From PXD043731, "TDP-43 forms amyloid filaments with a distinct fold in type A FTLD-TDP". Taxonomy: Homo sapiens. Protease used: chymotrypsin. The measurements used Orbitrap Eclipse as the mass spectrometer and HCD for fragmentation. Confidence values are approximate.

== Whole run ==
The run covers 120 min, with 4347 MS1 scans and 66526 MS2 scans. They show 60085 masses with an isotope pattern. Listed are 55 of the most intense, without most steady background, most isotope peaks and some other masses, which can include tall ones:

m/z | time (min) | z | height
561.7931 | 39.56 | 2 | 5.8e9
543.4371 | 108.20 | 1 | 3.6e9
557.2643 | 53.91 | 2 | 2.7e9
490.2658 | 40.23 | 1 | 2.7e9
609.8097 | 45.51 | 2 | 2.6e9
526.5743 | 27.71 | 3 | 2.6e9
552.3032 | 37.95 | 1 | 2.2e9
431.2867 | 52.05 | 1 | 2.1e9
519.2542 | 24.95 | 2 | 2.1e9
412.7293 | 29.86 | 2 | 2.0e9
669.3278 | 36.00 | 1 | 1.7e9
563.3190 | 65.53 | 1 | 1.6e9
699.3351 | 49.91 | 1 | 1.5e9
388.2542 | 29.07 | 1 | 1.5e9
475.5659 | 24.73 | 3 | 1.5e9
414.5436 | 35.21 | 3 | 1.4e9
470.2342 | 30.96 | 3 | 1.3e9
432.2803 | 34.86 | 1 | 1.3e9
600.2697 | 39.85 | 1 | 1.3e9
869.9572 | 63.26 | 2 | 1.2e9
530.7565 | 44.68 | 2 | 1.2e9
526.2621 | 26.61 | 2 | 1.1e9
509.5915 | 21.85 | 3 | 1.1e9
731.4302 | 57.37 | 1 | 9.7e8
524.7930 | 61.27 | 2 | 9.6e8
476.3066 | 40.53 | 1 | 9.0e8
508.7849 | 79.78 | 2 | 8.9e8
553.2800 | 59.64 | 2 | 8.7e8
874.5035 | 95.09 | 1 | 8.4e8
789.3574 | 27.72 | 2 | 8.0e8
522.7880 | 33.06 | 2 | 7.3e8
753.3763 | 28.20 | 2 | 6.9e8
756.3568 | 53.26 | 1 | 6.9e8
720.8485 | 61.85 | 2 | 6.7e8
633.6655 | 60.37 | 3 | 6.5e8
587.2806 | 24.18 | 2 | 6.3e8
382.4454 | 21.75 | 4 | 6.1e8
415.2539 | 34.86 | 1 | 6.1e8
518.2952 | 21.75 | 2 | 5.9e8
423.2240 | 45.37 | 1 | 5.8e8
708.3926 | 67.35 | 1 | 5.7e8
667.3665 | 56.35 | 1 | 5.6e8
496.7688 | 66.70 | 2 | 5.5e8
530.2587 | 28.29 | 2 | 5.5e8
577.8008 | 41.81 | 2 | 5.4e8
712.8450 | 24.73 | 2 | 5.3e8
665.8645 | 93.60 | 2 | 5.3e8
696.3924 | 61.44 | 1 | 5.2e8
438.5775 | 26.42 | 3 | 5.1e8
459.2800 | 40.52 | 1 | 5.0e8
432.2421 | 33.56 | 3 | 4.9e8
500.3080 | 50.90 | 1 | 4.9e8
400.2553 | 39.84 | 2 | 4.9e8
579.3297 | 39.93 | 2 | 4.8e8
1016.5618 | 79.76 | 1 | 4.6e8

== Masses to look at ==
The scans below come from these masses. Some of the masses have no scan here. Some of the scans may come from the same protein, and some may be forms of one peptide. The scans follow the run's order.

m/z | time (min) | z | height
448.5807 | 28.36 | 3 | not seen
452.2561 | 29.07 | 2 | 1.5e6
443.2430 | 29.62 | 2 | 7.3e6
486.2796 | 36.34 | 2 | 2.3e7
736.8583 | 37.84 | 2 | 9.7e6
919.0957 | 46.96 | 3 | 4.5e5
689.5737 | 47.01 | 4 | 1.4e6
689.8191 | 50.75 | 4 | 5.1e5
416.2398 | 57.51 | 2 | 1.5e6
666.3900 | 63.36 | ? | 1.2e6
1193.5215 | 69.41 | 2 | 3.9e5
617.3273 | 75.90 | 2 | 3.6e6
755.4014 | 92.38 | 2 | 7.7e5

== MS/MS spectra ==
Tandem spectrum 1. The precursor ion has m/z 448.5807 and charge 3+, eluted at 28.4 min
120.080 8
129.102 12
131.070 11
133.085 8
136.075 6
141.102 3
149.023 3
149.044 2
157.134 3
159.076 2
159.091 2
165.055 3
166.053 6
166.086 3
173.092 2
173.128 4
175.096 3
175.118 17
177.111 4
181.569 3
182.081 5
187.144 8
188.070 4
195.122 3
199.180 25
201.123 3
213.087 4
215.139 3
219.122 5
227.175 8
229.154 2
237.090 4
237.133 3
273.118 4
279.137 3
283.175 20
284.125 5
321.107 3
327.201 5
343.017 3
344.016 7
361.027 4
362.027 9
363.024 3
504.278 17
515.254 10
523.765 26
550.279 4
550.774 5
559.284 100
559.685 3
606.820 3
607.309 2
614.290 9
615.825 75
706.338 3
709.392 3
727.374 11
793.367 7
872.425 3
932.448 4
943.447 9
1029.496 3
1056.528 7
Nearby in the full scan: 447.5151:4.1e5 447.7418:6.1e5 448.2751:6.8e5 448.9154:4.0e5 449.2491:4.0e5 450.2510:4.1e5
Candidate peptides:
- ILAPRSSDLTDR (confidence 0.99)
Annotated peaks:
120.080 8 ?
129.102 12 ?
131.070 11 ?
133.085 8 ?
136.075 6 ?
141.102 3 ?
149.023 3 ?
149.044 2 ?
157.134 3 ?
159.076 2 ?
159.091 2 ?
165.055 3 ?
166.053 6 ?
166.086 3 ?
173.092 2 ?
173.128 4 ?
175.096 3 ?
175.118 17 y1
177.111 4 ?
181.569 3 ?
182.081 5 ?
187.144 8 int LT-CO
188.070 4 ?
195.122 3 ?
199.180 25 a2
201.123 3 ?
213.087 4 ?
215.139 3 int LT
219.122 5 ?
227.175 8 b2
229.154 2 ?
237.090 4 ?
237.133 3 ?
273.118 4 y2-NH3
279.137 3 ?
283.175 20 ?
284.125 5 ?
321.107 3 ?
327.201 5 ?
343.017 3 ?
344.016 7 ?
361.027 4 ?
362.027 9 ?
363.024 3 ?
504.278 17 y4
515.254 10 y9-NH3^2
523.765 26 y9^2
550.279 4 y10-H2O^2
550.774 5 y10-NH3^2
559.284 100 y10^2
559.685 3 ?
606.820 3 y11-H2O^2
607.309 2 y11-NH3^2
614.290 9 ?
615.825 75 y11^2
706.338 3 y6
709.392 3 ?
727.374 11 ?
793.367 7 y7
872.425 3 ?
932.448 4 y8-NH3
943.447 9 ?
1029.496 3 y9-NH3
1056.528 7 ?

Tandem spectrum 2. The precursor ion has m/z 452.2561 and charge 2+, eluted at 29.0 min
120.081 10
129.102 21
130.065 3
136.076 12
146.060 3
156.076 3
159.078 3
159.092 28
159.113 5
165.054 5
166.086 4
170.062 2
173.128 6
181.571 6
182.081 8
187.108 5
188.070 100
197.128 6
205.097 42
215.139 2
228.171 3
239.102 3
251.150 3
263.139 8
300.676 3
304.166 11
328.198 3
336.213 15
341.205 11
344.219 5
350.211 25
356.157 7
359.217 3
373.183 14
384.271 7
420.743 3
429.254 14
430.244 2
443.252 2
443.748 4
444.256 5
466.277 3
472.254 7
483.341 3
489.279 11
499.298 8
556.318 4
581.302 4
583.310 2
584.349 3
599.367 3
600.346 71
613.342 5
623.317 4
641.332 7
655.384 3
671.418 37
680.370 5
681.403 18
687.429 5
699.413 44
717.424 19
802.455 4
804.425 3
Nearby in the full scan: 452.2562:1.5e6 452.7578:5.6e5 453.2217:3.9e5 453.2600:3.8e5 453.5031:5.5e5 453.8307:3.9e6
Candidate peptides:
- TDRVKVW (confidence 0.99)
Annotated peaks:
120.081 10 ?
129.102 21 ?
130.065 3 ?
136.076 12 ?
146.060 3 ?
156.076 3 ?
159.078 3 ?
159.092 28 immonium W
159.113 5 ?
165.054 5 ?
166.086 4 ?
170.062 2 ?
173.128 6 ?
181.571 6 ?
182.081 8 ?
187.108 5 ?
188.070 100 ?
197.128 6 ?
205.097 42 y1
215.139 2 ?
228.171 3 int VK
239.102 3 ?
251.150 3 ?
263.139 8 ?
300.676 3 b5^2
304.166 11 y2
328.198 3 ?
336.213 15 ?
341.205 11 b6-H2O^2
344.219 5 y5^2
350.211 25 b6^2
356.157 7 b3-NH3
359.217 3 ?
373.183 14 b3
384.271 7 int RVK
420.743 3 ?
429.254 14 ?
430.244 2 ?
443.252 2 p-H2O^2
443.748 4 ?
444.256 5 a4
466.277 3 ?
472.254 7 b4
483.341 3 int RVKV
489.279 11 ?
499.298 8 int DRVK
556.318 4 ?
581.302 4 ?
583.310 2 ?
584.349 3 ?
599.367 3 ?
600.346 71 b5
613.342 5 ?
623.317 4 ?
641.332 7 ?
655.384 3 ?
671.418 37 a6
680.370 5 ?
681.403 18 b6-H2O
687.429 5 y5
699.413 44 b6
717.424 19 ?
802.455 4 y6
804.425 3 ?

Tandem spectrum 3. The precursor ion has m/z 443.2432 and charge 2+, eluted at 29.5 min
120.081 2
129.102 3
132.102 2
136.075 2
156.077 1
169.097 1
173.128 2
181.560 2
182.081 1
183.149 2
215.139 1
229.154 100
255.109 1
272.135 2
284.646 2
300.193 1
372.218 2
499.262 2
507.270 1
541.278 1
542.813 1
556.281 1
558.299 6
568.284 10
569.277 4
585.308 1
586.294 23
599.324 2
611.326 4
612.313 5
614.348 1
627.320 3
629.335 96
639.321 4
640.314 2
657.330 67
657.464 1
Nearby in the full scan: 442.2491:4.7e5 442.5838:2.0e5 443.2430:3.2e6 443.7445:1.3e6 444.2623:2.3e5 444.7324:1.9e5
Candidate peptides:
- RDLGGSAPL (confidence 0.99)
Annotated peaks:
120.081 2 ?
129.102 3 ?
132.102 2 y1
136.075 2 ?
156.077 1 ?
169.097 1 int AP
173.128 2 ?
181.560 2 ?
182.081 1 ?
183.149 2 ?
215.139 1 ?
229.154 100 y2
255.109 1 b2-NH3
272.135 2 b2
284.646 2 b6-H2O^2
300.193 1 y3
372.218 2 ?
499.262 2 b5
507.270 1 ?
541.278 1 ?
542.813 1 ?
556.281 1 ?
558.299 6 a6
568.284 10 b6-H2O
569.277 4 ?
585.308 1 ?
586.294 23 b6
599.324 2 ?
611.326 4 ?
612.313 5 ?
614.348 1 y7
627.320 3 ?
629.335 96 a7
639.321 4 b7-H2O
640.314 2 ?
657.330 67 b7
657.464 1 ?

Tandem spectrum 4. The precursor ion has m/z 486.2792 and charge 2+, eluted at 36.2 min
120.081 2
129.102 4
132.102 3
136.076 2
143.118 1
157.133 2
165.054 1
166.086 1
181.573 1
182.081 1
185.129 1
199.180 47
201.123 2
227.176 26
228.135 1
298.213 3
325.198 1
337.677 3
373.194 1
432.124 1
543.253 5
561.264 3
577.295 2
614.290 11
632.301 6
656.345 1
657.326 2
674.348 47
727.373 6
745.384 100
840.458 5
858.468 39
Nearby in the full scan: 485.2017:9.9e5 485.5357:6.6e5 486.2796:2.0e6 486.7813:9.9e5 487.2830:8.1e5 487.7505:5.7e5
Against scan 1, this peptide measures about 372.18 Da lighter. The peaks in common include scan 1's b2. Moved by the same mass, divided by the ion's charge: scan 1's y4 to 132.10 (y1 here), y9^2 to 337.68 (y6^2 here), y10^2 to 373.19 (y7^2 here).
Candidate peptides:
- ILAPRSSDL (confidence 0.99)
Annotated peaks:
120.081 2 ?
129.102 4 ?
132.102 3 y1
136.076 2 ?
143.118 1 ?
157.133 2 int LA-CO
165.054 1 ?
166.086 1 ?
181.573 1 ?
182.081 1 ?
185.129 1 int LA
199.180 47 a2
201.123 2 ?
227.176 26 b2
228.135 1 ?
298.213 3 b3
325.198 1 int APR
337.677 3 y6^2
373.194 1 y7^2
432.124 1 ?
543.253 5 int PRSSD
561.264 3 ?
577.295 2 y5
614.290 11 ?
632.301 6 ?
656.345 1 ?
657.326 2 y6-NH3
674.348 47 y6
727.373 6 y7-H2O
745.384 100 y7
840.458 5 b8
858.468 39 y8

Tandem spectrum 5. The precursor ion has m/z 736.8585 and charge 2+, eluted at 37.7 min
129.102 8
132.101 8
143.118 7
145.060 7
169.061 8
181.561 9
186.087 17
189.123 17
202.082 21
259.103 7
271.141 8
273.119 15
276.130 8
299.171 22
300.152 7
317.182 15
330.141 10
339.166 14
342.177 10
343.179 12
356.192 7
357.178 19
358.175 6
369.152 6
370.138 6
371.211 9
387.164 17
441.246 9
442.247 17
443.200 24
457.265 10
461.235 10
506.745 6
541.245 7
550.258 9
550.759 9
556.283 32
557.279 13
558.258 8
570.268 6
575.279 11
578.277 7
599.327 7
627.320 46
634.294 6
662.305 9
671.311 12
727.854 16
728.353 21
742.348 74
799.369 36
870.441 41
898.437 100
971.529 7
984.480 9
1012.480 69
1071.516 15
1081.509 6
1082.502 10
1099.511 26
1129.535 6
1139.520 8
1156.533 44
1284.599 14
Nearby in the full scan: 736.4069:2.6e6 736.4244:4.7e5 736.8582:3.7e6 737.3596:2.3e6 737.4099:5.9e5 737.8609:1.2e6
Candidate peptides:
- GRNDLADGVNSGQGL (confidence 0.99)
Annotated peaks:
129.102 8 ?
132.101 8 y1
143.118 7 ?
145.060 7 int SG
169.061 8 ?
181.561 9 ?
186.087 17 int GQ
189.123 17 y2
202.082 21 int NS
259.103 7 int NSG
271.141 8 int GVN
273.119 15 int SGQ
276.130 8 ?
299.171 22 y3-H2O
300.152 7 y3-NH3
317.182 15 y3
330.141 10 int SGQG
339.166 14 ?
342.177 10 ?
343.179 12 ?
356.192 7 y4-H2O
357.178 19 y4-NH3
358.175 6 ?
369.152 6 ?
370.138 6 ?
371.211 9 ?
387.164 17 int NSGQ
441.246 9 ?
442.247 17 ?
443.200 24 b4
457.265 10 ?
461.235 10 y5
506.745 6 b10^2
541.245 7 ?
550.258 9 b11^2
550.759 9 b11^2 M+1
556.283 32 b5
557.279 13 ?
558.258 8 ?
570.268 6 ?
575.279 11 y6
578.277 7 ?
599.327 7 a6
627.320 46 b6
634.294 6 ?
662.305 9 b14-H2O^2
671.311 12 b14^2
727.854 16 p-H2O^2
728.353 21 p-H2O^2 M+1
742.348 74 b7
799.369 36 b8
870.441 41 a9
898.437 100 b9
971.529 7 ?
984.480 9 a10
1012.480 69 b10
1071.516 15 a11
1081.509 6 b11-H2O
1082.502 10 ?
1099.511 26 b11
1129.535 6 ?
1139.520 8 ?
1156.533 44 b12
1284.599 14 b13

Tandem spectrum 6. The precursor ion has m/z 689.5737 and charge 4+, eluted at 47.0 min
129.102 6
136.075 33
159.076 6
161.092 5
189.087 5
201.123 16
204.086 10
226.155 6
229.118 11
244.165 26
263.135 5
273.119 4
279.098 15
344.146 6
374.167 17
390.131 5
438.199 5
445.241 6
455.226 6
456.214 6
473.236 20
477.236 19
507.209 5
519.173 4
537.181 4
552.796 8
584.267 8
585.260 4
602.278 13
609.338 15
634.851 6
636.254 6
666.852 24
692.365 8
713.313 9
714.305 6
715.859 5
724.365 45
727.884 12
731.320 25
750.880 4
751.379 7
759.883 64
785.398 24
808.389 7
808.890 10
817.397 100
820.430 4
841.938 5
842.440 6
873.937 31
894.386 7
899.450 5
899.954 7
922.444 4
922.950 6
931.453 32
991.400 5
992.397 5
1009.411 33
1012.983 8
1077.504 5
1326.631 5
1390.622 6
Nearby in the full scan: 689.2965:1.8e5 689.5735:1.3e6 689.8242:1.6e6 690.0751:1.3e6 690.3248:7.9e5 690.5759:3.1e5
Candidate peptides:
- TSGQVEEYDLDADDINSRVEM[Oxidation]KPK (confidence 0.99)
Annotated peaks:
129.102 6 y1-H2O
136.075 33 immonium Y
159.076 6 ?
161.092 5 a2
189.087 5 b2
201.123 16 int VE-CO
204.086 10 ?
226.155 6 y2-H2O
229.118 11 int VE
244.165 26 y2
263.135 5 ?
273.119 4 int SGQ
279.098 15 int YD
344.146 6 int DLD
374.167 17 b4
390.131 5 ?
438.199 5 ?
445.241 6 a5
455.226 6 b5-H2O
456.214 6 b5-NH3
473.236 20 b5
477.236 19 ?
507.209 5 int YDLD
519.173 4 ?
537.181 4 int EEYD
552.796 8 y9^2
584.267 8 b6-H2O
585.260 4 ?
602.278 13 b6
609.338 15 y10^2
634.851 6 y11-CH4SO^2
636.254 6 ?
666.852 24 y11^2
692.365 8 y12-CH4SO^2
713.313 9 b7-H2O
714.305 6 ?
715.859 5 ?
724.365 45 y12^2
727.884 12 y13-CH4SO^2
731.320 25 b7
750.880 4 y13-H2O^2
751.379 7 y13-H2O^2 M+1
759.883 64 y13^2
785.398 24 y14-CH4SO^2
808.389 7 y14-H2O^2
808.890 10 y14-NH3^2
817.397 100 y14^2
820.430 4 ?
841.938 5 y15-CH4SO^2
842.440 6 y15-CH4SO^2 M+1
873.937 31 y15^2
894.386 7 b8
899.450 5 y16-CH4SO^2
899.954 7 y16-CH4SO^2 M+1
922.444 4 y16-H2O^2
922.950 6 y16-H2O^2 M+1
931.453 32 y16^2
991.400 5 b9-H2O
992.397 5 b9-H2O M+1
1009.411 33 b9
1012.983 8 y17^2
1077.504 5 y18^2
1326.631 5 ?
1390.622 6 ?

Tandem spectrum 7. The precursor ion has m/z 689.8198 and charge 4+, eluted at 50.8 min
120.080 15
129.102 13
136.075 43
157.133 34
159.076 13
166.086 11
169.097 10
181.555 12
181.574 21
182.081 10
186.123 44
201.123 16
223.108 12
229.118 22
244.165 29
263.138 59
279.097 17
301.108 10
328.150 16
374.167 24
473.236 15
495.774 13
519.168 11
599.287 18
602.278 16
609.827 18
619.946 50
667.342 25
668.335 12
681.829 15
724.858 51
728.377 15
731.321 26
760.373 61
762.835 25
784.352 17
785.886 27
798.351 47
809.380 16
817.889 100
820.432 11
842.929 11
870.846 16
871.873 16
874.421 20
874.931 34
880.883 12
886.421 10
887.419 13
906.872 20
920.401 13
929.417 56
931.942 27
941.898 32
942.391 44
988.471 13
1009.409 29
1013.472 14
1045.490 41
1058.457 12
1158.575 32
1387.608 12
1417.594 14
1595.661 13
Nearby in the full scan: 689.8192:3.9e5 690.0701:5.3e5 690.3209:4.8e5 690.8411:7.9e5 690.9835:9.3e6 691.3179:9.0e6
Against scan 6, this peptide measures about 0.98 Da heavier. Recurring here: that scan's b4, b5, b6, b7, b9 and y2. Shifted by that mass, divided by the ion's charge: scan 6's y10^2 to 609.83, y11^2 to 667.34, y12^2 to 724.86, y13^2 to 760.37, y14^2 to 817.89.
Candidate peptides:
- TSGQVEEYDLDADDIN[Deamidated]SRVEM[Oxidation]KPK (confidence 0.95)
Annotated peaks:
120.080 15 ?
129.102 13 y1-H2O
136.075 43 immonium Y
157.133 34 ?
159.076 13 ?
166.086 11 ?
169.097 10 ?
181.555 12 ?
181.574 21 ?
182.081 10 ?
186.123 44 ?
201.123 16 ?
223.108 12 ?
229.118 22 ?
244.165 29 y2
263.138 59 ?
279.097 17 ?
301.108 10 ?
328.150 16 ?
374.167 24 b4
473.236 15 b5
495.774 13 y8^2
519.168 11 ?
599.287 18 ?
602.278 16 b6
609.827 18 y10^2
619.946 50 ?
667.342 25 y11^2
668.335 12 ?
681.829 15 ?
724.858 51 y12^2
728.377 15 y13-CH4SO^2
731.321 26 b7
760.373 61 y13^2
762.835 25 ?
784.352 17 ?
785.886 27 y14-CH4SO^2
798.351 47 ?
809.380 16 y14-NH3^2
817.889 100 y14^2
820.432 11 ?
842.929 11 ?
870.846 16 ?
871.873 16 ?
874.421 20 y15^2
874.931 34 ?
880.883 12 ?
886.421 10 ?
887.419 13 ?
906.872 20 ?
920.401 13 ?
929.417 56 ?
931.942 27 y16^2
941.898 32 ?
942.391 44 ?
988.471 13 ?
1009.409 29 b9
1013.472 14 y17^2
1045.490 41 ?
1058.457 12 ?
1158.575 32 ?
1387.608 12 ?
1417.594 14 ?
1595.661 13 ?

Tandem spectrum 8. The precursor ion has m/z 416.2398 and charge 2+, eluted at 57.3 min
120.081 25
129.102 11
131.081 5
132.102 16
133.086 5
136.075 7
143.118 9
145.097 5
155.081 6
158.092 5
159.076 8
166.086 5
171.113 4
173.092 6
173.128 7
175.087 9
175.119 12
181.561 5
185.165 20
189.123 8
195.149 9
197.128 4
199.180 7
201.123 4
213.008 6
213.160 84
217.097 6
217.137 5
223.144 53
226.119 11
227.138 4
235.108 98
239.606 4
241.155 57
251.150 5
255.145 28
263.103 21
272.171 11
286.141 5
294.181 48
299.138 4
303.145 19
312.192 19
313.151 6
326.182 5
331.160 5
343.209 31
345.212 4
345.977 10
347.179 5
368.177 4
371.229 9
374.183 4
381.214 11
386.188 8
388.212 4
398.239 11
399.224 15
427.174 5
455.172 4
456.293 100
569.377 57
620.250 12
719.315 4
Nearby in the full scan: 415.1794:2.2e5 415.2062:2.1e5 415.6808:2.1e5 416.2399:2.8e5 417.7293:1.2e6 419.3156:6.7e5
Candidate peptides:
- DFILAPR (confidence 0.99)
Annotated peaks:
120.081 25 immonium F
129.102 11 ?
131.081 5 ?
132.102 16 ?
133.086 5 ?
136.075 7 ?
143.118 9 ?
145.097 5 ?
155.081 6 ?
158.092 5 y1-NH3
159.076 8 ?
166.086 5 ?
171.113 4 ?
173.092 6 ?
173.128 7 ?
175.087 9 ?
175.119 12 y1
181.561 5 ?
185.165 20 ?
189.123 8 ?
195.149 9 ?
197.128 4 ?
199.180 7 ?
201.123 4 ?
213.008 6 ?
213.160 84 ?
217.097 6 ?
217.137 5 ?
223.144 53 ?
226.119 11 ?
227.138 4 ?
235.108 98 a2
239.606 4 ?
241.155 57 ?
251.150 5 ?
255.145 28 y2-NH3
263.103 21 b2
272.171 11 y2
286.141 5 ?
294.181 48 ?
299.138 4 ?
303.145 19 ?
312.192 19 ?
313.151 6 ?
326.182 5 y3-NH3
331.160 5 ?
343.209 31 y3
345.212 4 ?
345.977 10 ?
347.179 5 ?
368.177 4 ?
371.229 9 ?
374.183 4 ?
381.214 11 ?
386.188 8 ?
388.212 4 ?
398.239 11 ?
399.224 15 ?
427.174 5 ?
455.172 4 ?
456.293 100 y4
569.377 57 y5
620.250 12 ?
719.315 4 ?

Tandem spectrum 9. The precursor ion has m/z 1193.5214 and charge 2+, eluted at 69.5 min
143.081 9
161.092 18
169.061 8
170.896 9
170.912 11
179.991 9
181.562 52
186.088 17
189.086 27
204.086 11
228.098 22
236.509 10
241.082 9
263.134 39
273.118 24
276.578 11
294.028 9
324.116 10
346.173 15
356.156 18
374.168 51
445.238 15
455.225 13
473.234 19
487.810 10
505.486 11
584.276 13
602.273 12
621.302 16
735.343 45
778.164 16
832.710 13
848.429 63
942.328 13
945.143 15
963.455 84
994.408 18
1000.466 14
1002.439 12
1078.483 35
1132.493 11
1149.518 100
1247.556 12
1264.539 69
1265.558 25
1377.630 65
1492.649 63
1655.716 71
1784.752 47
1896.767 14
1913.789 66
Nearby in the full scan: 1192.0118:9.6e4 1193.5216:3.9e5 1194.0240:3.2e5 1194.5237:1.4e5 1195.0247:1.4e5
Relative to scan 6, this peptide measures about 369.24 Da lighter. The peaks in common include scan 6's b2, b4, b5 and b6.
Candidate peptides:
- TSGQVEEYDLDADDINSRVEM (confidence 0.99)
Annotated peaks:
143.081 9 ?
161.092 18 a2
169.061 8 ?
170.896 9 ?
170.912 11 ?
179.991 9 ?
181.562 52 ?
186.088 17 int GQ
189.086 27 b2
204.086 11 ?
228.098 22 b3-H2O
236.509 10 ?
241.082 9 ?
263.134 39 ?
273.118 24 int SGQ
276.578 11 ?
294.028 9 ?
324.116 10 ?
346.173 15 a4
356.156 18 b4-H2O
374.168 51 b4
445.238 15 a5
455.225 13 b5-H2O
473.234 19 b5
487.810 10 ?
505.486 11 ?
584.276 13 ?
602.273 12 b6
621.302 16 y5
735.343 45 y6
778.164 16 ?
832.710 13 ?
848.429 63 y7
942.328 13 ?
945.143 15 ?
963.455 84 y8
994.408 18 ?
1000.466 14 ?
1002.439 12 ?
1078.483 35 y9
1132.493 11 y10-NH3
1149.518 100 y10
1247.556 12 ?
1264.539 69 y11
1265.558 25 ?
1377.630 65 y12
1492.649 63 y13
1655.716 71 y14
1784.752 47 y15
1896.767 14 y16-NH3
1913.789 66 y16

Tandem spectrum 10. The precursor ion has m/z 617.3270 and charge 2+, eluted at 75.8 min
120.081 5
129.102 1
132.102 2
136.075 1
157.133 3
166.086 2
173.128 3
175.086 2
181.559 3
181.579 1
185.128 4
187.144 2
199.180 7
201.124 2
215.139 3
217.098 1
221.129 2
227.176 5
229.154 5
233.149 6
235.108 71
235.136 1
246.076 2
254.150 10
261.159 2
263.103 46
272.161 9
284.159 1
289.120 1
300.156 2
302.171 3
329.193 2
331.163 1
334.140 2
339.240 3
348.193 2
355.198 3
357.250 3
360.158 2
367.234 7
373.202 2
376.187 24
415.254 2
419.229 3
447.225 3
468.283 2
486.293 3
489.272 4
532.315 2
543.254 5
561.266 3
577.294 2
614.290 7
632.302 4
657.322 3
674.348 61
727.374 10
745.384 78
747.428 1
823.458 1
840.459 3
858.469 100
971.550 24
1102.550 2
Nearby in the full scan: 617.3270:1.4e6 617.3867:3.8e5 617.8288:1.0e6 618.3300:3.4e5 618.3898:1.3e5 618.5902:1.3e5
Against scan 4, this peptide measures about 262.10 Da heavier. Recurring here: scan 4's y1, y5, y6, y7 and y8. Shifted by that mass: that scan's b2 to 489.27 (b4 here), b8 to 1102.55 (b10 here).
Candidate peptides:
- DFILAPRSSDL (confidence 0.99)
Annotated peaks:
120.081 5 immonium F
129.102 1 ?
132.102 2 y1
136.075 1 ?
157.133 3 int LA-CO
166.086 2 ?
173.128 3 ?
175.086 2 ?
181.559 3 ?
181.579 1 ?
185.128 4 int LA
187.144 2 ?
199.180 7 int IL-CO
201.124 2 ?
215.139 3 ?
217.098 1 ?
221.129 2 ?
227.176 5 int IL
229.154 5 ?
233.149 6 ?
235.108 71 a2
235.136 1 ?
246.076 2 ?
254.150 10 ?
261.159 2 int FI
263.103 46 b2
272.161 9 ?
284.159 1 ?
289.120 1 ?
300.156 2 ?
302.171 3 ?
329.193 2 ?
331.163 1 ?
334.140 2 ?
339.240 3 ?
348.193 2 a3
355.198 3 ?
357.250 3 ?
360.158 2 ?
367.234 7 ?
373.202 2 ?
376.187 24 b3
415.254 2 ?
419.229 3 ?
447.225 3 ?
468.283 2 ?
486.293 3 ?
489.272 4 b4
532.315 2 ?
543.254 5 int PRSSD
561.266 3 ?
577.294 2 y5
614.290 7 ?
632.302 4 ?
657.322 3 y6-NH3
674.348 61 y6
727.374 10 y7-H2O
745.384 78 y7
747.428 1 ?
823.458 1 ?
840.459 3 y8-H2O
858.469 100 y8
971.550 24 y9
1102.550 2 b10

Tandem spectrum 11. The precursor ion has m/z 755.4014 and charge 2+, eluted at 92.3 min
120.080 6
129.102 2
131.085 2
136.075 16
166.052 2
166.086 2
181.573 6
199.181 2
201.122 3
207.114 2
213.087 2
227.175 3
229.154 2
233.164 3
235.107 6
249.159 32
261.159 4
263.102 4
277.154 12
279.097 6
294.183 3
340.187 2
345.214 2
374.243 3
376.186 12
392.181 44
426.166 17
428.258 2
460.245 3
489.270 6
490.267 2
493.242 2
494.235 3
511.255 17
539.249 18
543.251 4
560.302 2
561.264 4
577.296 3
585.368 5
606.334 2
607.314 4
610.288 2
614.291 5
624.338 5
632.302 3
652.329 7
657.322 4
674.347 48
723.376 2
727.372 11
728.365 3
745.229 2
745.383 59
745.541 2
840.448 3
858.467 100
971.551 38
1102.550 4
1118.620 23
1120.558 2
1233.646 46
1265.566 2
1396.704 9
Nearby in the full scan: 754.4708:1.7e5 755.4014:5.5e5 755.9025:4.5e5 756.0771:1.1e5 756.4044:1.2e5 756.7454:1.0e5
Relative to scan 10, this peptide measures about 276.15 Da heavier. Shared peaks include scan 10's y5, y6, y7, y8 and y9. Moved by the same mass: that scan's b2 to 539.25 (b4 here), b3 to 652.33 (b5 here).
Candidate peptides:
- IYDFILAPRSSDL (confidence 0.99)
Annotated peaks:
120.080 6 immonium F
129.102 2 ?
131.085 2 ?
136.075 16 immonium Y
166.052 2 ?
166.086 2 ?
181.573 6 ?
199.181 2 int IL-CO
201.122 3 ?
207.114 2 ?
213.087 2 ?
227.175 3 int IL
229.154 2 ?
233.164 3 int FI-CO
235.107 6 int DF-CO
249.159 32 a2
261.159 4 int FI
263.102 4 int DF
277.154 12 b2
279.097 6 int YD
294.183 3 ?
340.187 2 ?
345.214 2 ?
374.243 3 int FIL
376.186 12 int DFI
392.181 44 b3
426.166 17 int YDF
428.258 2 ?
460.245 3 ?
489.270 6 int DFIL
490.267 2 ?
493.242 2 ?
494.235 3 ?
511.255 17 a4
539.249 18 b4
543.251 4 int PRSSD
560.302 2 ?
561.264 4 ?
577.296 3 y5
585.368 5 ?
606.334 2 ?
607.314 4 ?
610.288 2 ?
614.291 5 ?
624.338 5 a5
632.302 3 ?
652.329 7 b5
657.322 4 y6-NH3
674.347 48 y6
723.376 2 ?
727.372 11 y7-H2O
728.365 3 ?
745.229 2 ?
745.383 59 y7
745.541 2 ?
840.448 3 ?
858.467 100 y8
971.551 38 y9
1102.550 4 ?
1118.620 23 y10
1120.558 2 ?
1233.646 46 y11
1265.566 2 ?
1396.704 9 y12

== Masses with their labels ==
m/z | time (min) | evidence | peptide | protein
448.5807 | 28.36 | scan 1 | ILAPRSSDLTDR | AQP1
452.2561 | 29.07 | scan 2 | TDRVKVW | AQP1
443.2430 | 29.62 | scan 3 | RDLGGSAPL | AQP1
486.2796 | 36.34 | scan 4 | ILAPRSSDL | AQP1
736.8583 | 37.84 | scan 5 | GRNDLADGVNSGQGL | AQP1
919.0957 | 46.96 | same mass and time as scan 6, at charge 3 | TSGQVEEYDLDADDINSRVEM[Oxidation]KPK | AQP1
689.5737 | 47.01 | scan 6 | TSGQVEEYDLDADDINSRVEM[Oxidation]KPK | AQP1
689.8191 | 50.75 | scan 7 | TSGQVEEYDLDADDIN[Deamidated]SRVEM[Oxidation]KPK | AQP1
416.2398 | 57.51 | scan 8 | DFILAPR | AQP1
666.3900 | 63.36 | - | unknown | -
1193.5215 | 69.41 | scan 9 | TSGQVEEYDLDADDINSRVEM | AQP1
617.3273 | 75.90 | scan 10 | DFILAPRSSDL | AQP1
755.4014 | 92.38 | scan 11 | IYDFILAPRSSDL | AQP1

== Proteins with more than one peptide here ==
- Scans 1, 2, 3, 4, 5, 6, 7, 8, 9, 10 and 11: 10 peptides of Aquaporin-1 (AQP1, P29972). These scans cover residues 125-139, 162-170 and 226-269 of its 269 residues.